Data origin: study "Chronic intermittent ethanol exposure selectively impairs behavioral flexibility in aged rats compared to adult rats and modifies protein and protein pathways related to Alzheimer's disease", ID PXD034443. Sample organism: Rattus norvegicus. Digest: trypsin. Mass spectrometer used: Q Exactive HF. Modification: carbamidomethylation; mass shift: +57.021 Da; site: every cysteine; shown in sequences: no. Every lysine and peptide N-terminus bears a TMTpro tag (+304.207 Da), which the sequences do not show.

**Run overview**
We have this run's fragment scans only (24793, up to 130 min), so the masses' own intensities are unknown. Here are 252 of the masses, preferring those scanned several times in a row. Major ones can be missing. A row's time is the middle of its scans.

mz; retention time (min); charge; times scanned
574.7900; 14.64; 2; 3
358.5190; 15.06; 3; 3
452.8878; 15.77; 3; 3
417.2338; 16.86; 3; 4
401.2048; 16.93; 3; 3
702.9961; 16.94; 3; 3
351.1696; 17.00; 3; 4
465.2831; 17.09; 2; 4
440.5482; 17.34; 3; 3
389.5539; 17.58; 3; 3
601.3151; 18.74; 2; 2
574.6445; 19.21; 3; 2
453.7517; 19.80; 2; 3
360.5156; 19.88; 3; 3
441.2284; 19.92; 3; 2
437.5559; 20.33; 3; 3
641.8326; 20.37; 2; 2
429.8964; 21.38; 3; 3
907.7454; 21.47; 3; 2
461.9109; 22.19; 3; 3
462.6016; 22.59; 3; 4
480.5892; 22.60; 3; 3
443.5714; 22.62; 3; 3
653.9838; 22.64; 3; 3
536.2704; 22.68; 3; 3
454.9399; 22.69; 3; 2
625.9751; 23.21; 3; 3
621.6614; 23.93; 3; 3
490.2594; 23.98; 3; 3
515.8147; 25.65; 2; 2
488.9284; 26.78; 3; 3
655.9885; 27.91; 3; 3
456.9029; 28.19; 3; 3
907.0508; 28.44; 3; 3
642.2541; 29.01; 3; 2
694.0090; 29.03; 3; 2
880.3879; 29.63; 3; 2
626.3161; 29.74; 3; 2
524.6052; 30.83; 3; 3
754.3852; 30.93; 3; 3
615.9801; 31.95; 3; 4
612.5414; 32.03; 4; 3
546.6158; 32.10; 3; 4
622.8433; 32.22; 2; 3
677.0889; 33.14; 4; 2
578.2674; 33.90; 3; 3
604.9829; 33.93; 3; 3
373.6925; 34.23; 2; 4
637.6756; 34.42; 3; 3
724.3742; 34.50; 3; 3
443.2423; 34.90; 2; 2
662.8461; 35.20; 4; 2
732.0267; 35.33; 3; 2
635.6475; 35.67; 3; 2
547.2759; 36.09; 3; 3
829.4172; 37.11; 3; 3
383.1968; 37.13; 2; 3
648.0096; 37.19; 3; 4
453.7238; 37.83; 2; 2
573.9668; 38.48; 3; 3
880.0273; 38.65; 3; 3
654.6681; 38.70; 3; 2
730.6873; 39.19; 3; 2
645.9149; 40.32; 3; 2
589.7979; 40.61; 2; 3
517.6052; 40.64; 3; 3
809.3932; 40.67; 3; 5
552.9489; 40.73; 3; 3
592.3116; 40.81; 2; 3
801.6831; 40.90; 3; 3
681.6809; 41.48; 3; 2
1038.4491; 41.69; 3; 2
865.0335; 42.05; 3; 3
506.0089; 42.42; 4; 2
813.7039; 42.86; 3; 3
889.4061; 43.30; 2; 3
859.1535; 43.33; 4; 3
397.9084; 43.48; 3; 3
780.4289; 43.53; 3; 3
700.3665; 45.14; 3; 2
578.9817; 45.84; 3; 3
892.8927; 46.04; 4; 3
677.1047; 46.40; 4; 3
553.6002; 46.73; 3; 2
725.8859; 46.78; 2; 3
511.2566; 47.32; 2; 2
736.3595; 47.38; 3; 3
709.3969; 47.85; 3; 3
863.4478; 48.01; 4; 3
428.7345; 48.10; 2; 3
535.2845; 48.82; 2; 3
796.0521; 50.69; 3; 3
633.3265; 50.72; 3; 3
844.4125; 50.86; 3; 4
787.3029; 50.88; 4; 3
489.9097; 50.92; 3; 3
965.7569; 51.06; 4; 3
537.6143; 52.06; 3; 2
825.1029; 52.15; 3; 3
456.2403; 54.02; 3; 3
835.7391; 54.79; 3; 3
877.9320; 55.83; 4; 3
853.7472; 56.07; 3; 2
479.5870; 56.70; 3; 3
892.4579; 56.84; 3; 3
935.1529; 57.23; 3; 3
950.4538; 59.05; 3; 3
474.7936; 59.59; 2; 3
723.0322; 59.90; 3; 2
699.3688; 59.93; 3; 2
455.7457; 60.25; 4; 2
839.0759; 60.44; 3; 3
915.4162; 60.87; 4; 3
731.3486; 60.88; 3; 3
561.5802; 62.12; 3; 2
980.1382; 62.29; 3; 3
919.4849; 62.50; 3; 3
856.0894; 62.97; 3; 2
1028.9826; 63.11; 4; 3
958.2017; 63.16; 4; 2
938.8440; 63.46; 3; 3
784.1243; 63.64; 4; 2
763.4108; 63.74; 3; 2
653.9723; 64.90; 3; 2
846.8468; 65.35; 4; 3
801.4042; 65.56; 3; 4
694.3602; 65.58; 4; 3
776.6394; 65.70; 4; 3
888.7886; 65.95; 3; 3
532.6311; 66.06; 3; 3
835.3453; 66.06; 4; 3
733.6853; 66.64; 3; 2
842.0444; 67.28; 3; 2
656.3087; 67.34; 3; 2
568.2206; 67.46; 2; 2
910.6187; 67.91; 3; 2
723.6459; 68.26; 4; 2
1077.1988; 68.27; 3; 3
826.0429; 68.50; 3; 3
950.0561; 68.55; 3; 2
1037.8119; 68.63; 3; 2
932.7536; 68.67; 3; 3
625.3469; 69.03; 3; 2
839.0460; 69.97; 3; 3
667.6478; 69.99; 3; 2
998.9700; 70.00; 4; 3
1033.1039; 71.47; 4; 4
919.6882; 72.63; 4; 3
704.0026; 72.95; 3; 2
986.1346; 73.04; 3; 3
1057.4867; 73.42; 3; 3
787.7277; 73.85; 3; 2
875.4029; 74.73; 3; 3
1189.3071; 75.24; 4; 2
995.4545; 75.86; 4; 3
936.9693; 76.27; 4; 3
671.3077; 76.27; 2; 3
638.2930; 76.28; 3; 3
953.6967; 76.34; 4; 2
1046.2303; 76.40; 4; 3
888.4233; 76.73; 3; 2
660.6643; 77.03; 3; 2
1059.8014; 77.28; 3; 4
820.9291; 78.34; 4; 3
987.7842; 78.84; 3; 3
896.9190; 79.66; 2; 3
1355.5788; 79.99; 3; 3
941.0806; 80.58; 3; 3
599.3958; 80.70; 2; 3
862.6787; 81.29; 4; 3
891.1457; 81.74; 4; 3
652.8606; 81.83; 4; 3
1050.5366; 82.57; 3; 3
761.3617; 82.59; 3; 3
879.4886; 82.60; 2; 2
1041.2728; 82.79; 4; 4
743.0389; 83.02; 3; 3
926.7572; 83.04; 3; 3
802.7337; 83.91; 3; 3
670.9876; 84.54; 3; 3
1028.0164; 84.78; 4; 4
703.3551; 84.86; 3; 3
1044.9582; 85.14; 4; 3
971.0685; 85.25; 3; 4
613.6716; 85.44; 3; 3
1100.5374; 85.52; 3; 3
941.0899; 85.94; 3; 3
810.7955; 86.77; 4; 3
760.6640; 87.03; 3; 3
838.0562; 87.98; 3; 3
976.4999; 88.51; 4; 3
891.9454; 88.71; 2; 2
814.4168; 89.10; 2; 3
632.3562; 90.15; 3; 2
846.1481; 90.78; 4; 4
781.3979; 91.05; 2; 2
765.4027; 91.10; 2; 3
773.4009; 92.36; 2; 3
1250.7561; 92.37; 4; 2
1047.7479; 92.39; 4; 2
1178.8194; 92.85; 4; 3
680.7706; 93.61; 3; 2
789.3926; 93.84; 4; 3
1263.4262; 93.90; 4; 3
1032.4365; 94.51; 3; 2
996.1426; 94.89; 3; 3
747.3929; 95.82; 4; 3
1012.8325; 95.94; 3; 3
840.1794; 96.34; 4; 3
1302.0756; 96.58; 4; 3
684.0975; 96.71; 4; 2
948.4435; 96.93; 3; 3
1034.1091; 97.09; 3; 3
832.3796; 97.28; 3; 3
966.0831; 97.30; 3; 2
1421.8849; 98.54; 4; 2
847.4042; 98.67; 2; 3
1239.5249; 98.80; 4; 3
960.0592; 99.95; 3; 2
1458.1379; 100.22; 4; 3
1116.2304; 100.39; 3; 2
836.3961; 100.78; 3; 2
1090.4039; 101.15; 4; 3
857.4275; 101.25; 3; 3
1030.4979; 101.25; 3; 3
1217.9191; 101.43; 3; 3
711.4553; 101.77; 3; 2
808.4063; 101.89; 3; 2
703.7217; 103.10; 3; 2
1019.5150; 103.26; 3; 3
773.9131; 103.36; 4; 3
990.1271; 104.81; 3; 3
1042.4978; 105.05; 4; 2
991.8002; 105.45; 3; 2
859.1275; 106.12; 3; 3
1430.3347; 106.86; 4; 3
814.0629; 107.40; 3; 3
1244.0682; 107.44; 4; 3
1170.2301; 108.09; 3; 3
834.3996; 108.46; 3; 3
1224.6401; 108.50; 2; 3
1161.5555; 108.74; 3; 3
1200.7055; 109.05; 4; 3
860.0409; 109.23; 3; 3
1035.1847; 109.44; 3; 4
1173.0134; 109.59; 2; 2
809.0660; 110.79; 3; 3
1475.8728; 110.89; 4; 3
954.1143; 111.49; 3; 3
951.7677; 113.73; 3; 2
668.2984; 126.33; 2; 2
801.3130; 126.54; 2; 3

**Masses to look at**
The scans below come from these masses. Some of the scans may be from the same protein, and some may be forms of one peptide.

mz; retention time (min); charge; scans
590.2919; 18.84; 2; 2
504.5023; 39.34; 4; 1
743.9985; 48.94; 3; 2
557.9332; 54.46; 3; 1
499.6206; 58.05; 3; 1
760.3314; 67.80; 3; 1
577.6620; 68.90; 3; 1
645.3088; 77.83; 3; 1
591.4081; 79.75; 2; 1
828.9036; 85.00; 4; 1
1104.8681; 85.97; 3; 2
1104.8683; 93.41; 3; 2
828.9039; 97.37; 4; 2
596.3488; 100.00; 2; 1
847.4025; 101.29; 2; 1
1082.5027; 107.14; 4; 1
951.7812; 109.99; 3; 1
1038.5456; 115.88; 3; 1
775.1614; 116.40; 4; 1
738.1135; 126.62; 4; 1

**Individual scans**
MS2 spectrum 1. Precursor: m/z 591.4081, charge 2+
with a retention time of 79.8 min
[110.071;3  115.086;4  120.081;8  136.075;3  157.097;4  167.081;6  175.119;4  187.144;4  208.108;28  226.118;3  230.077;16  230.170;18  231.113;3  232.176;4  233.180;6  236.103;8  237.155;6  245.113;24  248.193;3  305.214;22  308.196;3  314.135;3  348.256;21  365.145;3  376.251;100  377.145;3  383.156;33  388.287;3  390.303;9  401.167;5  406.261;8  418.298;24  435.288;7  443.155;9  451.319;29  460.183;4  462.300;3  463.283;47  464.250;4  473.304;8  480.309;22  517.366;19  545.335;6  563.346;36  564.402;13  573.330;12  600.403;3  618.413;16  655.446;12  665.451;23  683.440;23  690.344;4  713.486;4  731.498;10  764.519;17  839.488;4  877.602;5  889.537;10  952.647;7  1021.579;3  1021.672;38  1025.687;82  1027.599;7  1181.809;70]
Best candidate: unknown

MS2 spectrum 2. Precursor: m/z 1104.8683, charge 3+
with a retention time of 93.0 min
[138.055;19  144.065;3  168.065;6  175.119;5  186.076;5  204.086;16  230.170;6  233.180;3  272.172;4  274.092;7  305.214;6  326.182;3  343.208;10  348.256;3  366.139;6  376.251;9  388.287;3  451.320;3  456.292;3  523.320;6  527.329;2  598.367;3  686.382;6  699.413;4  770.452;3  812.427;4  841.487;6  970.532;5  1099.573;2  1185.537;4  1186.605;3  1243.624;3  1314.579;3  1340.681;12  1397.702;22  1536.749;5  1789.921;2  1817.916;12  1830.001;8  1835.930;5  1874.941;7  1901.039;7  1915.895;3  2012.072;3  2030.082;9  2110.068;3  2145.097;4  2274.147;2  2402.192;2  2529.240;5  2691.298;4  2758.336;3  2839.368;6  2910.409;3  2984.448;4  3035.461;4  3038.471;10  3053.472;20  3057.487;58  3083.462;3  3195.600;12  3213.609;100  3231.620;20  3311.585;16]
Best candidate: AFYGS[+79.9663]EEDEAKGPGSEEAATAALPAR (very high)
Interpreted peaks:
m/z 175.119: y1
m/z 305.214: tag ion
m/z 326.182: y3-NH3
m/z 343.208: y3
m/z 348.256: a1
m/z 376.251: b1
m/z 456.292: y4
m/z 523.320: b2
m/z 527.329: y5
m/z 598.367: y6
m/z 686.382: b3
m/z 699.413: y7
m/z 770.452: y8
m/z 812.427: b5-H3PO4
m/z 841.487: y9
m/z 970.532: y10
m/z 1099.573: y11
m/z 1185.537: b8-H3PO4
m/z 1186.605: y12
m/z 1243.624: y13
m/z 1314.579: b9-H3PO4
m/z 1340.681: y14
m/z 1397.702: y15
m/z 1817.916: b11-H3PO4
m/z 1830.001: y16
m/z 1874.941: b12-H3PO4
m/z 1901.039: y17
m/z 1915.895: b11
m/z 2012.072: y18-H2O
m/z 2030.082: y18
m/z 2145.097: y19
m/z 2274.147: y20
m/z 2529.240: y23-H3PO4
m/z 2839.368: y25-H3PO4

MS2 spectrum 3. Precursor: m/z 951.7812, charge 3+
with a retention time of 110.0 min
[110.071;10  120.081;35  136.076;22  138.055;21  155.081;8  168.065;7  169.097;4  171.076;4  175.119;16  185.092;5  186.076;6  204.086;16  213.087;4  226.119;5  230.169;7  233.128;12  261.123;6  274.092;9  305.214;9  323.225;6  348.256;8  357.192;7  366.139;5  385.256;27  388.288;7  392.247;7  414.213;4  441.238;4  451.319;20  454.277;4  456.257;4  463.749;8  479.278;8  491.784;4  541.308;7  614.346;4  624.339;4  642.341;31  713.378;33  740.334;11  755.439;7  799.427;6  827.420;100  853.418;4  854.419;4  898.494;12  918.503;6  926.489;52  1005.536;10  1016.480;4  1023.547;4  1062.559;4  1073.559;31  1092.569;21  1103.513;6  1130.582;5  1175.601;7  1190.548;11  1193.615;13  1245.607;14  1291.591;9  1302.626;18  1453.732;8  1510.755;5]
Best candidate: SSYANVFGDGPYTSSYLTSS[+79.9663]PIR (very high)
Interpreted peaks:
m/z 120.081: imm(F)
m/z 136.076: imm(Y)
m/z 155.081: int GP
m/z 175.119: y1
m/z 233.128: int PY-CO
m/z 261.123: int PY
m/z 305.214: tag ion
m/z 385.256: y3
m/z 392.247: b1
m/z 454.277: y4-H3PO4
m/z 479.278: b2
m/z 541.308: y5-H3PO4
m/z 614.346: a3
m/z 642.341: b3
m/z 713.378: b4
m/z 740.334: y6
m/z 755.439: y7-H3PO4
m/z 799.427: a5
m/z 827.420: b5
m/z 853.418: y7
m/z 854.419: y7 isotope
m/z 898.494: a6
m/z 918.503: y8-H3PO4
m/z 926.489: b6
m/z 1005.536: y9-H3PO4
m/z 1016.480: y8
m/z 1073.559: b7
m/z 1092.569: y10-H3PO4
m/z 1103.513: y9
m/z 1130.582: b8
m/z 1190.548: y10
m/z 1193.615: y11-H3PO4
m/z 1245.607: b9
m/z 1291.591: y11
m/z 1302.626: b10
m/z 1453.732: y13-H3PO4
m/z 1510.755: y14-H3PO4

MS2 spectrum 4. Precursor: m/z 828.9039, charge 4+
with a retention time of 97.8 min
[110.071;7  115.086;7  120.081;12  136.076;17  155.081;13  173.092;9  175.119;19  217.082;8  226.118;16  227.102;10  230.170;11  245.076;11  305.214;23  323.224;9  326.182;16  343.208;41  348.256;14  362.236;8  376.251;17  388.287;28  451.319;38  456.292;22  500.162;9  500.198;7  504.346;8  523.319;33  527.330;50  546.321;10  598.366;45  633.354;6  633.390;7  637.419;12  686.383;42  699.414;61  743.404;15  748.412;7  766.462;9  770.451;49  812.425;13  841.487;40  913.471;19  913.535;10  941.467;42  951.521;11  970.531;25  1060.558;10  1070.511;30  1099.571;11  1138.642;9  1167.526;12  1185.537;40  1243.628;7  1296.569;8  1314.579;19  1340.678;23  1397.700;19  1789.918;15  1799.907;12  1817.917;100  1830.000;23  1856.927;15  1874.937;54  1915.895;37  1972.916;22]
The same neutral mass as scan 2, in a different charge state, but 5 min later. Recurring here: that scan's y8, y9, y10, y11, y13, y14, y15 and y16.
Best candidate: AFYGS[+79.9663]EEDEAKGPGSEEAATAALPAR (very high)
Interpreted peaks:
m/z 120.081: imm(F)
m/z 136.076: imm(Y)
m/z 155.081: int GP
m/z 173.092: int AT
m/z 175.119: y1
m/z 217.082: int SE
m/z 245.076: int ED
m/z 305.214: tag ion
m/z 326.182: y3-NH3
m/z 343.208: y3
m/z 348.256: a1
m/z 376.251: b1
m/z 456.292: y4
m/z 500.198: int PGSEE
m/z 504.346: int AK
m/z 523.319: b2
m/z 527.330: y5
m/z 598.366: y6
m/z 633.390: int EAK
m/z 686.383: b3
m/z 699.414: y7
m/z 743.404: b4
m/z 748.412: int DEAK
m/z 770.451: y8
m/z 812.425: b5-H3PO4
m/z 841.487: y9
m/z 941.467: b6-H3PO4
m/z 970.531: y10
m/z 1070.511: b7-H3PO4
m/z 1099.571: y11
m/z 1185.537: b8-H3PO4
m/z 1243.628: y13
m/z 1314.579: b9-H3PO4
m/z 1340.678: y14
m/z 1397.700: y15
m/z 1817.917: b11-H3PO4
m/z 1830.000: y16
m/z 1874.937: b12-H3PO4
m/z 1915.895: b11
m/z 1972.916: b12

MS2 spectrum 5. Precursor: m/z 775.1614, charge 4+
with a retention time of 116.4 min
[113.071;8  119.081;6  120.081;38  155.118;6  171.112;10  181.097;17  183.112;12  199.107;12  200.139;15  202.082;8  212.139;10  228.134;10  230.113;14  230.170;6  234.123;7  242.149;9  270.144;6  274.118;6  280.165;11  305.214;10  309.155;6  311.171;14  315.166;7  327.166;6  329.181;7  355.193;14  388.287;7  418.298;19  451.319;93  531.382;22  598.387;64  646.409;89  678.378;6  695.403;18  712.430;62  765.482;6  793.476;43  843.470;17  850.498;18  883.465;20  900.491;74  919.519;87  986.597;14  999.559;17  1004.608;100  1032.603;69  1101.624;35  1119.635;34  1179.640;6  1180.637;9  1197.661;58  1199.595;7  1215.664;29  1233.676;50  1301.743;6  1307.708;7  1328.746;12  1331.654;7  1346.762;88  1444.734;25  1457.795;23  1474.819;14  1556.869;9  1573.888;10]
Best candidate: LLDFGS[+79.9663]LSNLQVTQPTVGMNFK (high)
Interpreted peaks:
m/z 120.081: imm(F)
m/z 171.112: int PT-CO
m/z 181.097: int PT-H2O
m/z 199.107: int PT
m/z 200.139: int NL-CO
m/z 202.082: int SN
m/z 228.134: int NL
m/z 230.113: int TQ
m/z 242.149: int LQ
m/z 305.214: tag ion
m/z 309.155: int TQP-H2O
m/z 311.171: int QVT-H2O
m/z 315.166: int LSN
m/z 327.166: int TQP
m/z 329.181: int QVT
m/z 418.298: b1
m/z 451.319: y1
m/z 531.382: b2
m/z 598.387: y2
m/z 646.409: b3
m/z 695.403: y3-NH3
m/z 712.430: y3
m/z 765.482: a4
m/z 793.476: b4
m/z 843.470: y4
m/z 850.498: b5
m/z 883.465: y5-NH3
m/z 900.491: y5
m/z 919.519: b6-H3PO4
m/z 999.559: y6
m/z 1032.603: b7-H3PO4
m/z 1119.635: b8-H3PO4
m/z 1179.640: y8-H2O
m/z 1180.637: y8-NH3
m/z 1197.661: y8
m/z 1199.595: b8-H2O
m/z 1233.676: b9-H3PO4
m/z 1307.708: y9-H2O
m/z 1331.654: b9
m/z 1346.762: b10-H3PO4
m/z 1444.734: b10
m/z 1474.819: b11-H3PO4
m/z 1573.888: b12-H3PO4

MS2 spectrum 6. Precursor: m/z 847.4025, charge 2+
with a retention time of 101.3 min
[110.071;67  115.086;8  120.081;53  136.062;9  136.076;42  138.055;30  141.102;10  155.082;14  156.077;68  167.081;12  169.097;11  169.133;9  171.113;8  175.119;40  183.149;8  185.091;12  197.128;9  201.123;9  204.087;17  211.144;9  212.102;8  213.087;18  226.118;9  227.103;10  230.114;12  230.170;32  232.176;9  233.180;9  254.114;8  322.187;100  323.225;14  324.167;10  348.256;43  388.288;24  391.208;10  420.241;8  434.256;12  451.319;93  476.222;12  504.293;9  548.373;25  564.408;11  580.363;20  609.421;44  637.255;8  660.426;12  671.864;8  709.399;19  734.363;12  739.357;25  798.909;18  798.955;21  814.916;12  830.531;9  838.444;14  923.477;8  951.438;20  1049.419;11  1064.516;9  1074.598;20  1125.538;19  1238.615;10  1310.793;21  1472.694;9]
Best candidate: ELLGLEDES[+79.9663]PAH (very high)
Interpreted peaks:
m/z 110.071: imm(H)
m/z 156.077: y1
m/z 324.167: y3
m/z 434.256: b1
m/z 637.255: y6-H3PO4
m/z 660.426: b3
m/z 830.531: b5
m/z 1074.598: b7

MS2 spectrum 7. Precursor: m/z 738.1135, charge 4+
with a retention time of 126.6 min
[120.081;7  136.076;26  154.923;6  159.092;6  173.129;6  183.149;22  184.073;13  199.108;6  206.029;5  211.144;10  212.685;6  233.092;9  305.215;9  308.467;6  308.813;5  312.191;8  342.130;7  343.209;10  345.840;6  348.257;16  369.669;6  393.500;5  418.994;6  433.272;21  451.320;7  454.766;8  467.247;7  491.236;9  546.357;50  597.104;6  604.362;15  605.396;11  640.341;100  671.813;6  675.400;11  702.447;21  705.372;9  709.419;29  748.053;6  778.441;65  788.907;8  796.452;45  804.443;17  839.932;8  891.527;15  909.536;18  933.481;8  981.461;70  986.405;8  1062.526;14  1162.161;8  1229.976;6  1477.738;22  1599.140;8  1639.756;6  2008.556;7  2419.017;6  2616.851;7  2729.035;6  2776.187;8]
Best candidate: GAIYSIPITEDGGGGSSTPEDPAEAPR at M+1 (high)
Interpreted peaks:
m/z 136.076: imm(Y)
m/z 183.149: int IP-CO
m/z 199.108: int TP
m/z 211.144: int IP
m/z 305.215: tag ion
m/z 312.191: int PIT
m/z 342.130: int PED
m/z 343.209: y3
m/z 433.272: b2
m/z 491.236: y9++
m/z 546.357: b3
m/z 640.341: y6
m/z 709.419: b4
m/z 778.441: b5-H2O
m/z 796.452: b5
m/z 891.527: b6-H2O
m/z 909.536: b6
m/z 981.461: y9

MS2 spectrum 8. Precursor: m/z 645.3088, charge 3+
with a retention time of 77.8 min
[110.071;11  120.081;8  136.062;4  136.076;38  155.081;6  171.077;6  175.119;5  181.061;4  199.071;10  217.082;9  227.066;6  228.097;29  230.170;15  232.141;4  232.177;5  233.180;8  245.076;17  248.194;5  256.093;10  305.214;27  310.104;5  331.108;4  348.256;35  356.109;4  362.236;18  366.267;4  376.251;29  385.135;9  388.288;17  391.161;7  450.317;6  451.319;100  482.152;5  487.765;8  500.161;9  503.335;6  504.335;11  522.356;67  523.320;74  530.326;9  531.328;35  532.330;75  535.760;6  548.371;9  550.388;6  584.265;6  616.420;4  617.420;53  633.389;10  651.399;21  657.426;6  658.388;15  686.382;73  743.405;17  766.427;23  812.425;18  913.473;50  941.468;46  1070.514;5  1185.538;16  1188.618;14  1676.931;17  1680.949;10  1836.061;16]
Relative to scan 2, the neutral mass is about 1378.68 Da lighter. Shared peaks include that scan's b1, b2 and b3. Shifted by that mass: scan 2's y16 to 451.319 (y1 here), y17 to 522.356 (y2 here), y18 to 651.399 (y3 here), y19 to 766.427 (y4 here).
Best candidate: AFYGS[+79.9663]EEDEAK (very high)
Interpreted peaks:
m/z 120.081: imm(F)
m/z 136.076: imm(Y)
m/z 217.082: int ED-CO
m/z 227.066: int ED-H2O
m/z 245.076: int ED
m/z 305.214: tag ion
m/z 348.256: a1
m/z 376.251: b1
m/z 451.319: y1
m/z 522.356: y2
m/z 523.320: b2
m/z 633.389: y3-H2O
m/z 651.399: y3
m/z 658.388: a3
m/z 686.382: b3
m/z 743.405: b4
m/z 766.427: y4
m/z 812.425: b5-H3PO4
m/z 941.468: b6-H3PO4
m/z 1070.514: b7-H3PO4
m/z 1185.538: b8-H3PO4

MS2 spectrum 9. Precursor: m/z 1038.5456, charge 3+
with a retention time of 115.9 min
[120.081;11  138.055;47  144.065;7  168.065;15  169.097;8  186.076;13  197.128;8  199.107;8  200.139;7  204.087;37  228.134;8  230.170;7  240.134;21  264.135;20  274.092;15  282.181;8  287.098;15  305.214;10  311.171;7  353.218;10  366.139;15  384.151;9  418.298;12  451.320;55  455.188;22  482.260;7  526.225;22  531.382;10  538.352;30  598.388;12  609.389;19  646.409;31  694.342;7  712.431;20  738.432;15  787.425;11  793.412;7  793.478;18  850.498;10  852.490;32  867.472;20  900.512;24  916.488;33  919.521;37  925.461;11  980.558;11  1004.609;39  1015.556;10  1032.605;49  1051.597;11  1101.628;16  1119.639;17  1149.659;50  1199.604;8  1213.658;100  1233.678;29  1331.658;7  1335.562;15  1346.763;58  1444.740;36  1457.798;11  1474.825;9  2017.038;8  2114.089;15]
Relative to scan 5, this peptide measures about 16.00 Da heavier. Shared peaks include that scan's b3, b4, b5, b9, b10, y1, y2 and y3. Shifted by that mass: scan 5's y5 to 916.488, y6 to 1015.556, y8 to 1213.658.
Best candidate: LLDFGS[+79.9663]LSNLQVTQPTVGM[+15.9949]NFK (very high)
Interpreted peaks:
m/z 120.081: imm(F)
m/z 199.107: int PT
m/z 200.139: int NL-CO
m/z 228.134: int NL
m/z 305.214: tag ion
m/z 418.298: b1
m/z 451.320: y1
m/z 531.382: b2
m/z 598.388: y2
m/z 646.409: b3
m/z 712.431: y3
m/z 793.478: b4
m/z 850.498: b5
m/z 852.490: y5-CH4SO
m/z 916.488: y5
m/z 919.521: b6-H3PO4
m/z 1015.556: y6
m/z 1032.605: b7-H3PO4
m/z 1119.639: b8-H3PO4
m/z 1149.659: y8-CH4SO
m/z 1199.604: b8-H2O
m/z 1213.658: y8
m/z 1233.678: b9-H3PO4
m/z 1331.658: b9
m/z 1346.763: b10-H3PO4
m/z 1444.740: b10
m/z 1474.825: b11-H3PO4

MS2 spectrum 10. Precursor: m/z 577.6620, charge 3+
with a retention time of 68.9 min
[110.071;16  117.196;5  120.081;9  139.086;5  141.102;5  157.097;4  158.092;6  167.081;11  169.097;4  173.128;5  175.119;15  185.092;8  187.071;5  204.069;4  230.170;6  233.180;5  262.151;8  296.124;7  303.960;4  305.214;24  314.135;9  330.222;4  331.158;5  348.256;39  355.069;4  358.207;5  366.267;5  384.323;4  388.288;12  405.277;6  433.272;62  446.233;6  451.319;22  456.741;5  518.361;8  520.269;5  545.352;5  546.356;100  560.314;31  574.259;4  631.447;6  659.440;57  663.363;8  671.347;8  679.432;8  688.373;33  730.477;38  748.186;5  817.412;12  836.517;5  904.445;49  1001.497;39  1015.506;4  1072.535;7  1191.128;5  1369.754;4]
Best candidate: QLIAPSEQGGALSR (very high)
Interpreted peaks:
m/z 141.102: int AP-CO
m/z 157.097: int PS-CO
m/z 158.092: y1-NH3
m/z 167.081: int PS-H2O
m/z 169.097: int AP
m/z 175.119: y1
m/z 185.092: int PS
m/z 262.151: y2
m/z 296.124: int PSE-H2O
m/z 305.214: tag ion
m/z 314.135: int PSE
m/z 358.207: y3-NH3
m/z 405.277: a1
m/z 433.272: b1
m/z 518.361: a2
m/z 546.356: b2
m/z 560.314: y6
m/z 631.447: a3
m/z 659.440: b3
m/z 671.347: y7-NH3
m/z 688.373: y7
m/z 730.477: b4
m/z 817.412: y8
m/z 904.445: y9
m/z 1001.497: y10
m/z 1072.535: y11

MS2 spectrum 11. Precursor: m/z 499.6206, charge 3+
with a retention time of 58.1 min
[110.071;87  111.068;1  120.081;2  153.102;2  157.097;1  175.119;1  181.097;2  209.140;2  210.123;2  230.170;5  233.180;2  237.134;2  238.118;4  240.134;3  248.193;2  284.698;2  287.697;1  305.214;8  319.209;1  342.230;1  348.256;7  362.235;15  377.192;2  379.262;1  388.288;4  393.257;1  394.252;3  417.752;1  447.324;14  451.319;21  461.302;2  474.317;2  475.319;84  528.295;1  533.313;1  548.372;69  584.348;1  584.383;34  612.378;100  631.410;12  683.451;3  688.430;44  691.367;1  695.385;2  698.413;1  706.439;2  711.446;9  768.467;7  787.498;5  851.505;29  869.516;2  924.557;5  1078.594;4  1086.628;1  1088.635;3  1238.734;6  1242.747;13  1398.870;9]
Best candidate: GLHVGT[+79.9663]PK (very high)
Interpreted peaks:
m/z 110.071: imm(H)
m/z 157.097: int VG
m/z 209.140: int HV-CO
m/z 237.134: int HV
m/z 305.214: tag ion
m/z 362.235: b1
m/z 394.252: y5-H3PO4++
m/z 447.324: a2
m/z 451.319: y1
m/z 475.319: b2
m/z 548.372: y2
m/z 584.383: a3
m/z 612.378: b3
m/z 631.410: y3-H3PO4
m/z 683.451: a4
m/z 688.430: y4-H3PO4
m/z 711.446: b4
m/z 768.467: b5
m/z 787.498: y5-H3PO4
m/z 851.505: b6-H3PO4
m/z 924.557: y6-H3PO4

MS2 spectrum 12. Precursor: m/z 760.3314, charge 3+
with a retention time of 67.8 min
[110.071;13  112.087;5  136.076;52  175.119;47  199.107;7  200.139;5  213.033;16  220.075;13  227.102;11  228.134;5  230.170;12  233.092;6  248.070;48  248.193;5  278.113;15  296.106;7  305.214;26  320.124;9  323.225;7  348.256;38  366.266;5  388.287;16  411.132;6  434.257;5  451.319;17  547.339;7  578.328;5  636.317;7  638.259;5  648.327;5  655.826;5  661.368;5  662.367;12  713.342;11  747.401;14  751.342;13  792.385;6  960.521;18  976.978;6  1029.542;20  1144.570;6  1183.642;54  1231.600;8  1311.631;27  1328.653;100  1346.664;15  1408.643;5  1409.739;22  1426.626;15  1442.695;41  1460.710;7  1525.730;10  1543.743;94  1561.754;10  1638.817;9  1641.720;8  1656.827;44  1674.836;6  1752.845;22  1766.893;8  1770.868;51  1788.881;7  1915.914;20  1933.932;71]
Best candidate: unassigned

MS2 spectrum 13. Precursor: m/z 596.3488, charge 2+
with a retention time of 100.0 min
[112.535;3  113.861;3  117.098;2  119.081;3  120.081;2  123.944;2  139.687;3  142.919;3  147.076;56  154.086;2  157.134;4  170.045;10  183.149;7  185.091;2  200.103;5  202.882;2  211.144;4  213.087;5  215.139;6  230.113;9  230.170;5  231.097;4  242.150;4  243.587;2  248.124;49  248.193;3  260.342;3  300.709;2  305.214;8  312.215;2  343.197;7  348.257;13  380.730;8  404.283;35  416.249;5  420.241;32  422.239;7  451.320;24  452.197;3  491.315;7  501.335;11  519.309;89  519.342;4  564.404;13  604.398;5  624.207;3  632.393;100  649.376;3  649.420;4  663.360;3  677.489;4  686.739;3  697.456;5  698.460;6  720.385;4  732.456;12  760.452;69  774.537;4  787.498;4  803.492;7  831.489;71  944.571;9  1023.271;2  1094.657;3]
Best candidate: DVIQALTQ (very high)
Interpreted peaks:
m/z 147.076: y1
m/z 200.103: int QA
m/z 215.139: int LT
m/z 230.113: y2-H2O
m/z 231.097: y2-NH3
m/z 242.150: int IQ
m/z 248.124: y2
m/z 305.214: tag ion
m/z 343.197: y3-H2O
m/z 420.241: b1
m/z 491.315: a2
m/z 519.309: b2
m/z 604.398: a3
m/z 632.393: b3
m/z 732.456: a4
m/z 760.452: b4
m/z 803.492: a5
m/z 831.489: b5
m/z 944.571: b6

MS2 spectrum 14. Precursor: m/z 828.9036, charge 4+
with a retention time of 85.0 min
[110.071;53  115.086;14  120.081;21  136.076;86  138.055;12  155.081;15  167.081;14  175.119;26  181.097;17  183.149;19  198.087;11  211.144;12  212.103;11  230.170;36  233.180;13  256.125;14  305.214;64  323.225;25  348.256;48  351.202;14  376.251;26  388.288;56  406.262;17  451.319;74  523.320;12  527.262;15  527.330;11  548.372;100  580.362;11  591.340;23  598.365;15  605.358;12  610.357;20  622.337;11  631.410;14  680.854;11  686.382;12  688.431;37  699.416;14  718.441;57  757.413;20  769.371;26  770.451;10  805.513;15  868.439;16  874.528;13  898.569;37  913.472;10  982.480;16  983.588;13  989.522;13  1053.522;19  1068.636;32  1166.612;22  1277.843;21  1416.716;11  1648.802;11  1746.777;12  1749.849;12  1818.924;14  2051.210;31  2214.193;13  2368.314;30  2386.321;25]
The same precursor as scan 4, but 13 min earlier. The peaks in common include that scan's b1, b2, b3, y1, y5, y6, y7 and y8.
Best candidate: AFYGS[+79.9663]EEDEAKGPGSEEAATAALPAR (moderate); AFY[+79.9663]GSEEDEAKGPGSEEAATAALPAR (very low); AFYGSEEDEAKGPGS[+79.9663]EEAATAALPAR (very low)
Localization is not certain.
Interpreted peaks under the best match:
m/z 120.081: imm(F)
m/z 136.076: imm(Y)
m/z 175.119: y1
m/z 305.214: tag ion
m/z 348.256: a1
m/z 376.251: b1
m/z 523.320: b2
m/z 527.330: y5
m/z 598.365: y6
m/z 686.382: b3
m/z 699.416: y7
m/z 770.451: y8

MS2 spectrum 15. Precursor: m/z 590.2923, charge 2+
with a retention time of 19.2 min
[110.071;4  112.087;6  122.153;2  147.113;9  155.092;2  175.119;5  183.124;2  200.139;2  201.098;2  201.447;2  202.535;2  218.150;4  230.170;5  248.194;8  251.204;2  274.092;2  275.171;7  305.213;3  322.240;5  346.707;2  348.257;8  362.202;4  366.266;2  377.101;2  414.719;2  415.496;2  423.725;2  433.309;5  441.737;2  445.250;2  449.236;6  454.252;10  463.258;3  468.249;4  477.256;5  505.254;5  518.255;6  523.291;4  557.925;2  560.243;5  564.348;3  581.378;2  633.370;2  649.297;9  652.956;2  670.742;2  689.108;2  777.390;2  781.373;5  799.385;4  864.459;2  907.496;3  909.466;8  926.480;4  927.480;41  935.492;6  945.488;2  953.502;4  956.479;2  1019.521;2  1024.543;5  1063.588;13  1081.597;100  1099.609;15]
Best candidate: not identified

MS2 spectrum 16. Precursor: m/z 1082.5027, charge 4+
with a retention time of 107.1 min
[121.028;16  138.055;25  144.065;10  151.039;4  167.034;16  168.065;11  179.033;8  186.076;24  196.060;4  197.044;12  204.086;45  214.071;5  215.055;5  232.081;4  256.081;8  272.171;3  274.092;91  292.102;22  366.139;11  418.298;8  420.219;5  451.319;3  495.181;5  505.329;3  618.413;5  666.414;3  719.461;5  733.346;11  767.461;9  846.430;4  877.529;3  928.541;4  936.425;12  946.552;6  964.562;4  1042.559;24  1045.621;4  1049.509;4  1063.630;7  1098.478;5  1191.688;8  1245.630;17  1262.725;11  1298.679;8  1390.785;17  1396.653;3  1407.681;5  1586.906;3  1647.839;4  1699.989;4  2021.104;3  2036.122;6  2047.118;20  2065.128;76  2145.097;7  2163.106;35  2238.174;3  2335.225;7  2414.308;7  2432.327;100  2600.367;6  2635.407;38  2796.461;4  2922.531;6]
Best candidate: TVLTGTSVQAQPVLPTDSASR with O-linked sugar of composition HexNAc2Hex2NeuAc4 (+1894.646 Da); the site is not settled (high)
Interpreted peaks:
m/z 138.055: ox HexNAc fragment
m/z 144.065: ox HexNAc fragment
m/z 168.065: ox HexNAc-2H2O
m/z 186.076: ox HexNAc-H2O
m/z 204.086: ox HexNAc
m/z 274.092: ox NeuAc-H2O
m/z 292.102: ox NeuAc
m/z 366.139: ox HexHexNAc
m/z 420.219: y4
m/z 505.329: b2
m/z 618.413: b3
m/z 719.461: b4
m/z 733.346: y7
m/z 846.430: y8
m/z 877.529: b6
m/z 946.552: b7-H2O
m/z 964.562: b7
m/z 1042.559: y10
m/z 1045.621: b8-H2O
m/z 1063.630: b8
m/z 1191.688: b9
m/z 1262.725: b10
m/z 1390.785: b11
m/z 1586.906: b13
m/z 1699.989: b14
m/z 2432.327: Y0
m/z 2635.407: Y1

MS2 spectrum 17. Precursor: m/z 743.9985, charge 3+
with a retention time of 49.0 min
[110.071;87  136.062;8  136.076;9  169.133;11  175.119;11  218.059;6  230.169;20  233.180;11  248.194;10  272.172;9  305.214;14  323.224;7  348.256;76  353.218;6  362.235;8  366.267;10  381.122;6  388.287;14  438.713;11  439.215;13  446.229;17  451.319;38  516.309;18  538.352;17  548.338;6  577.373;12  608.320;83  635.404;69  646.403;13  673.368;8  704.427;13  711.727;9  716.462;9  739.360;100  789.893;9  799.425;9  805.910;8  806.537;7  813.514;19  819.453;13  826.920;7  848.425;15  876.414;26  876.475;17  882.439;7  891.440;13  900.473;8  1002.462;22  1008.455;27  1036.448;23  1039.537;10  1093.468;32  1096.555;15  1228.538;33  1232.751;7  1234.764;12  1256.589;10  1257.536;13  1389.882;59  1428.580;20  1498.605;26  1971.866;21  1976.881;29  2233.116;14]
Best candidate: TSDMHCGYGDS[+79.9663]PSK (very high)
Interpreted peaks:
m/z 110.071: imm(H)
m/z 136.076: imm(Y)
m/z 218.059: int CG
m/z 305.214: tag ion
m/z 381.122: int CGY
m/z 438.713: b5++
m/z 451.319: y1
m/z 538.352: y2
m/z 608.320: b3
m/z 635.404: y3
m/z 704.427: y4-H3PO4
m/z 739.360: b4
m/z 819.453: y5-H3PO4
m/z 848.425: a5
m/z 876.414: b5
m/z 876.475: y6-H3PO4
m/z 1008.455: a6
m/z 1036.448: b6
m/z 1039.537: y7-H3PO4
m/z 1093.468: b7
m/z 1096.555: y8-H3PO4
m/z 1256.589: y9-H3PO4
m/z 1428.580: b10

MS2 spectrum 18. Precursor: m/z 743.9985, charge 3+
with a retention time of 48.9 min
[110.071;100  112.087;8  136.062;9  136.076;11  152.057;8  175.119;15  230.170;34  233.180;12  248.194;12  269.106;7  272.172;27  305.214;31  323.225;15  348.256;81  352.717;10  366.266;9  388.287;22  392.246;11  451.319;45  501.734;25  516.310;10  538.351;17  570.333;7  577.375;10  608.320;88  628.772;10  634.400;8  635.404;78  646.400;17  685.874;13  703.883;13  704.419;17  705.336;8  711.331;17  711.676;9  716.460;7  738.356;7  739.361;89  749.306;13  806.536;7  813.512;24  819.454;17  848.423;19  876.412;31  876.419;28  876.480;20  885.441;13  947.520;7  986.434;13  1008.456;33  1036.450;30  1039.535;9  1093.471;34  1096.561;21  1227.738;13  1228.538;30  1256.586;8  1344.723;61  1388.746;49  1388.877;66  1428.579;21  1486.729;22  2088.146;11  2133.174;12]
Same precursor as scan 17 and at about the same time. The peaks in common include scan 17's b4, b5, b6, b7, b10, y1, y2 and y3.
Best candidate: TSDMHCGYGDS[+79.9663]PSK (very high)
Interpreted peaks:
m/z 110.071: imm(H)
m/z 136.076: imm(Y)
m/z 269.106: int MH
m/z 305.214: tag ion
m/z 352.717: y4-H3PO4++
m/z 451.319: y1
m/z 538.351: y2
m/z 608.320: b3
m/z 628.772: b8++
m/z 635.404: y3
m/z 704.419: y4-H3PO4
m/z 711.331: p-H3PO4+++
m/z 739.361: b4
m/z 749.306: b11-H3PO4++
m/z 819.454: y5-H3PO4
m/z 848.423: a5
m/z 876.419: b5
m/z 876.480: y6-H3PO4
m/z 1008.456: a6
m/z 1036.450: b6
m/z 1039.535: y7-H3PO4
m/z 1093.471: b7
m/z 1096.561: y8-H3PO4
m/z 1256.586: y9-H3PO4
m/z 1428.579: b10

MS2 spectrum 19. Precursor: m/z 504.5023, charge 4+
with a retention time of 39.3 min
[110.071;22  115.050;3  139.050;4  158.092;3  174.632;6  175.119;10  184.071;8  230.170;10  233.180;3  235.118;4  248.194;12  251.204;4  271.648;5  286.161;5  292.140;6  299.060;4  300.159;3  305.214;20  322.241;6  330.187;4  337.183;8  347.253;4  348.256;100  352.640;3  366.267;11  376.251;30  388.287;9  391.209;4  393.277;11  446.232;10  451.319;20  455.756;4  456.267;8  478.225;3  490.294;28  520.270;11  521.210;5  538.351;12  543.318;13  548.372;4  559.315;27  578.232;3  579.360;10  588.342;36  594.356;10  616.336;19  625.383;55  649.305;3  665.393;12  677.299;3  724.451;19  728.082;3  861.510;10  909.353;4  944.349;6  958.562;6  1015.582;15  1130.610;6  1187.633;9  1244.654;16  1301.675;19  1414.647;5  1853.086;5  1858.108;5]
Best candidate: ANS[+79.9663]GGGGDGPHVSSK (very high)
Interpreted peaks:
m/z 110.071: imm(H)
m/z 115.050: int GG
m/z 235.118: int PH
m/z 292.140: int GPH
m/z 305.214: tag ion
m/z 348.256: a1
m/z 376.251: b1
m/z 391.209: int GPHV
m/z 451.319: y1
m/z 490.294: b2
m/z 538.351: y2
m/z 559.315: b3-H3PO4
m/z 616.336: b4-H3PO4
m/z 625.383: y3
m/z 724.451: y4
m/z 861.510: y5
m/z 958.562: y6
m/z 1015.582: y7
m/z 1130.610: y8
m/z 1187.633: y9
m/z 1244.654: y10
m/z 1301.675: y11

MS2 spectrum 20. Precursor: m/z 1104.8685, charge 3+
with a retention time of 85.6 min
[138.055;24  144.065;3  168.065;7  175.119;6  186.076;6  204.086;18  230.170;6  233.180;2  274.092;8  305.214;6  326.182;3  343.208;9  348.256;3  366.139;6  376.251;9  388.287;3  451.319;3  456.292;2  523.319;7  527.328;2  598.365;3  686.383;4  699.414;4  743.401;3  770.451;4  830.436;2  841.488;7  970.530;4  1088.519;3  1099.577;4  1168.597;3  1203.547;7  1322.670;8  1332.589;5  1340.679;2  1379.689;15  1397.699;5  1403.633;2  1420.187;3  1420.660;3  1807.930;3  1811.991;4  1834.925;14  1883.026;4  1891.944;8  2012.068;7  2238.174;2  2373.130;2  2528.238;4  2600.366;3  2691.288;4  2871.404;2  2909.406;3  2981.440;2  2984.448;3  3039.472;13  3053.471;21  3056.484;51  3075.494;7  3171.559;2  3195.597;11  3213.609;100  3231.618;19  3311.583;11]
The same precursor as scan 2, but 7 min earlier. A modification may sit on another residue here, which would move the fragments between the two sites. Recurring here: scan 2's y4, y5, y6, y7, y8, y9, y10 and y11.
Best candidate: AFYGSEEDEAKGPGS[+79.9663]EEAATAALPAR (very high)
Interpreted peaks:
m/z 175.119: y1
m/z 305.214: tag ion
m/z 326.182: y3-NH3
m/z 343.208: y3
m/z 348.256: a1
m/z 376.251: b1
m/z 456.292: y4
m/z 523.319: b2
m/z 527.328: y5
m/z 598.365: y6
m/z 686.383: b3
m/z 699.414: y7
m/z 743.401: b4
m/z 770.451: y8
m/z 830.436: b5
m/z 841.488: y9
m/z 970.530: y10
m/z 1088.519: b7
m/z 1099.577: y11
m/z 1168.597: y12-H3PO4
m/z 1203.547: b8
m/z 1322.670: y14-H3PO4
m/z 1332.589: b9
m/z 1379.689: y15-H3PO4
m/z 1403.633: b10
m/z 1420.187: y25-H3PO4++
m/z 1811.991: y16-H3PO4
m/z 1883.026: y17-H3PO4
m/z 1891.944: y16-H2O
m/z 2012.068: y18-H3PO4

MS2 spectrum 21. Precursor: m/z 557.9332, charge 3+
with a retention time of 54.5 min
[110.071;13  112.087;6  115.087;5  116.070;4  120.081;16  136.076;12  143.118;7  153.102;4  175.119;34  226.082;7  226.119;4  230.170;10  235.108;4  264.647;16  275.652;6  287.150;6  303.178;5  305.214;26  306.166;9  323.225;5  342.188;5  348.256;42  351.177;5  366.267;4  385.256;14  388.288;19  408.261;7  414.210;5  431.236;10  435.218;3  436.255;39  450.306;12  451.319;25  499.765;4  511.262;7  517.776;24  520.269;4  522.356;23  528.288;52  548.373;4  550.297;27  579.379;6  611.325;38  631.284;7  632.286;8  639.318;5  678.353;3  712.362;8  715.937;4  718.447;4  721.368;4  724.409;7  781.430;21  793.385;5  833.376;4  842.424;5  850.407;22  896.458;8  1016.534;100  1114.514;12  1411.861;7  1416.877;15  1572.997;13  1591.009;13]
Best candidate: MNQDGLT[+79.9663]PQQR (very high)
Interpreted peaks:
m/z 112.087: imm(R-NH3)
m/z 175.119: y1
m/z 264.647: y4++
m/z 303.178: y2
m/z 305.214: tag ion
m/z 306.166: y5-H3PO4++
m/z 408.261: a1
m/z 414.210: y3-NH3
m/z 431.236: y3
m/z 436.255: b1
m/z 511.262: y4-NH3
m/z 528.288: y4
m/z 550.297: b2
m/z 611.325: y5-H3PO4
m/z 678.353: b3
m/z 724.409: y6-H3PO4
m/z 781.430: y7-H3PO4
m/z 793.385: b4
m/z 833.376: b5-NH3
m/z 850.407: b5
m/z 896.458: y8-H3PO4

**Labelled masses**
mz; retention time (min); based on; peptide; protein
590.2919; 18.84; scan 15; unlabelled; -
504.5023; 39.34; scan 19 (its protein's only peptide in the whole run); ANS[+79.9663]GGGGDGPHVSSK; Rbm33 (rests on one peptide)
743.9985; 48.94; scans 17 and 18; TSDMHCGYGDS[+79.9663]PSK; Cap1
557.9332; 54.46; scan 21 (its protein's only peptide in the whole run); MNQDGLT[+79.9663]PQQR; Hpcal4 (rests on one peptide)
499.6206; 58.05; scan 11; GLHVGT[+79.9663]PK; Ap3b2
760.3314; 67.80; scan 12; unlabelled; -
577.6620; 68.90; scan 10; QLIAPSEQGGALSR; Ap3b2
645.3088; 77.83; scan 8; AFYGS[+79.9663]EEDEAK; Ap3b2
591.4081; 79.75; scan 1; unlabelled; -
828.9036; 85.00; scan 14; AFYGS[+79.9663]EEDEAKGPGSEEAATAALPAR (site uncertain); Ap3b2
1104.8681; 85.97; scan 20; AFYGSEEDEAKGPGS[+79.9663]EEAATAALPAR; Ap3b2
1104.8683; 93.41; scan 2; AFYGS[+79.9663]EEDEAKGPGSEEAATAALPAR; Ap3b2
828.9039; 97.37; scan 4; AFYGS[+79.9663]EEDEAKGPGSEEAATAALPAR; Ap3b2
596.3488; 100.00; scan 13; DVIQALTQ; Ap3b2
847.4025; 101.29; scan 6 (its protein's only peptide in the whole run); ELLGLEDES[+79.9663]PAH; Pgbd5 (rests on one peptide)
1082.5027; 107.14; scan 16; TVLTGTSVQAQPVLPTDSASR plus O-linked sugar of composition HexNAc2Hex2NeuAc4 (+1894.646 Da), site not determined; Bcan
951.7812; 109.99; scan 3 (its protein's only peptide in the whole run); SSYANVFGDGPYTSSYLTSS[+79.9663]PIR; Odf2 (rests on one peptide)
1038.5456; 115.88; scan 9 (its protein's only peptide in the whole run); LLDFGS[+79.9663]LSNLQVTQPTVGM[+15.9949]NFK; Rps17 (rests on one peptide)
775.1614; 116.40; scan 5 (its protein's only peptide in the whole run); LLDFGS[+79.9663]LSNLQVTQPTVGMNFK; Rps17 (rests on one peptide)
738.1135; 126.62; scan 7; GAIYSIPITEDGGGGSSTPEDPAEAPR at M+1; Bcan

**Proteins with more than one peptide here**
- Scans 2, 4, 8, 10, 11, 13, 14 and 20: 5 peptides of AP-3 complex subunit beta (Ap3b2, A0ABK0LE23). These scans cover residues 311-336, 627-640, 948-955 and 1118-1125 of its 1125 residues.
- Scans 7 and 16: 2 peptides of Brevican core protein (Bcan, P55068). These scans cover residues 398-424 and 594-614 of its 883 residues.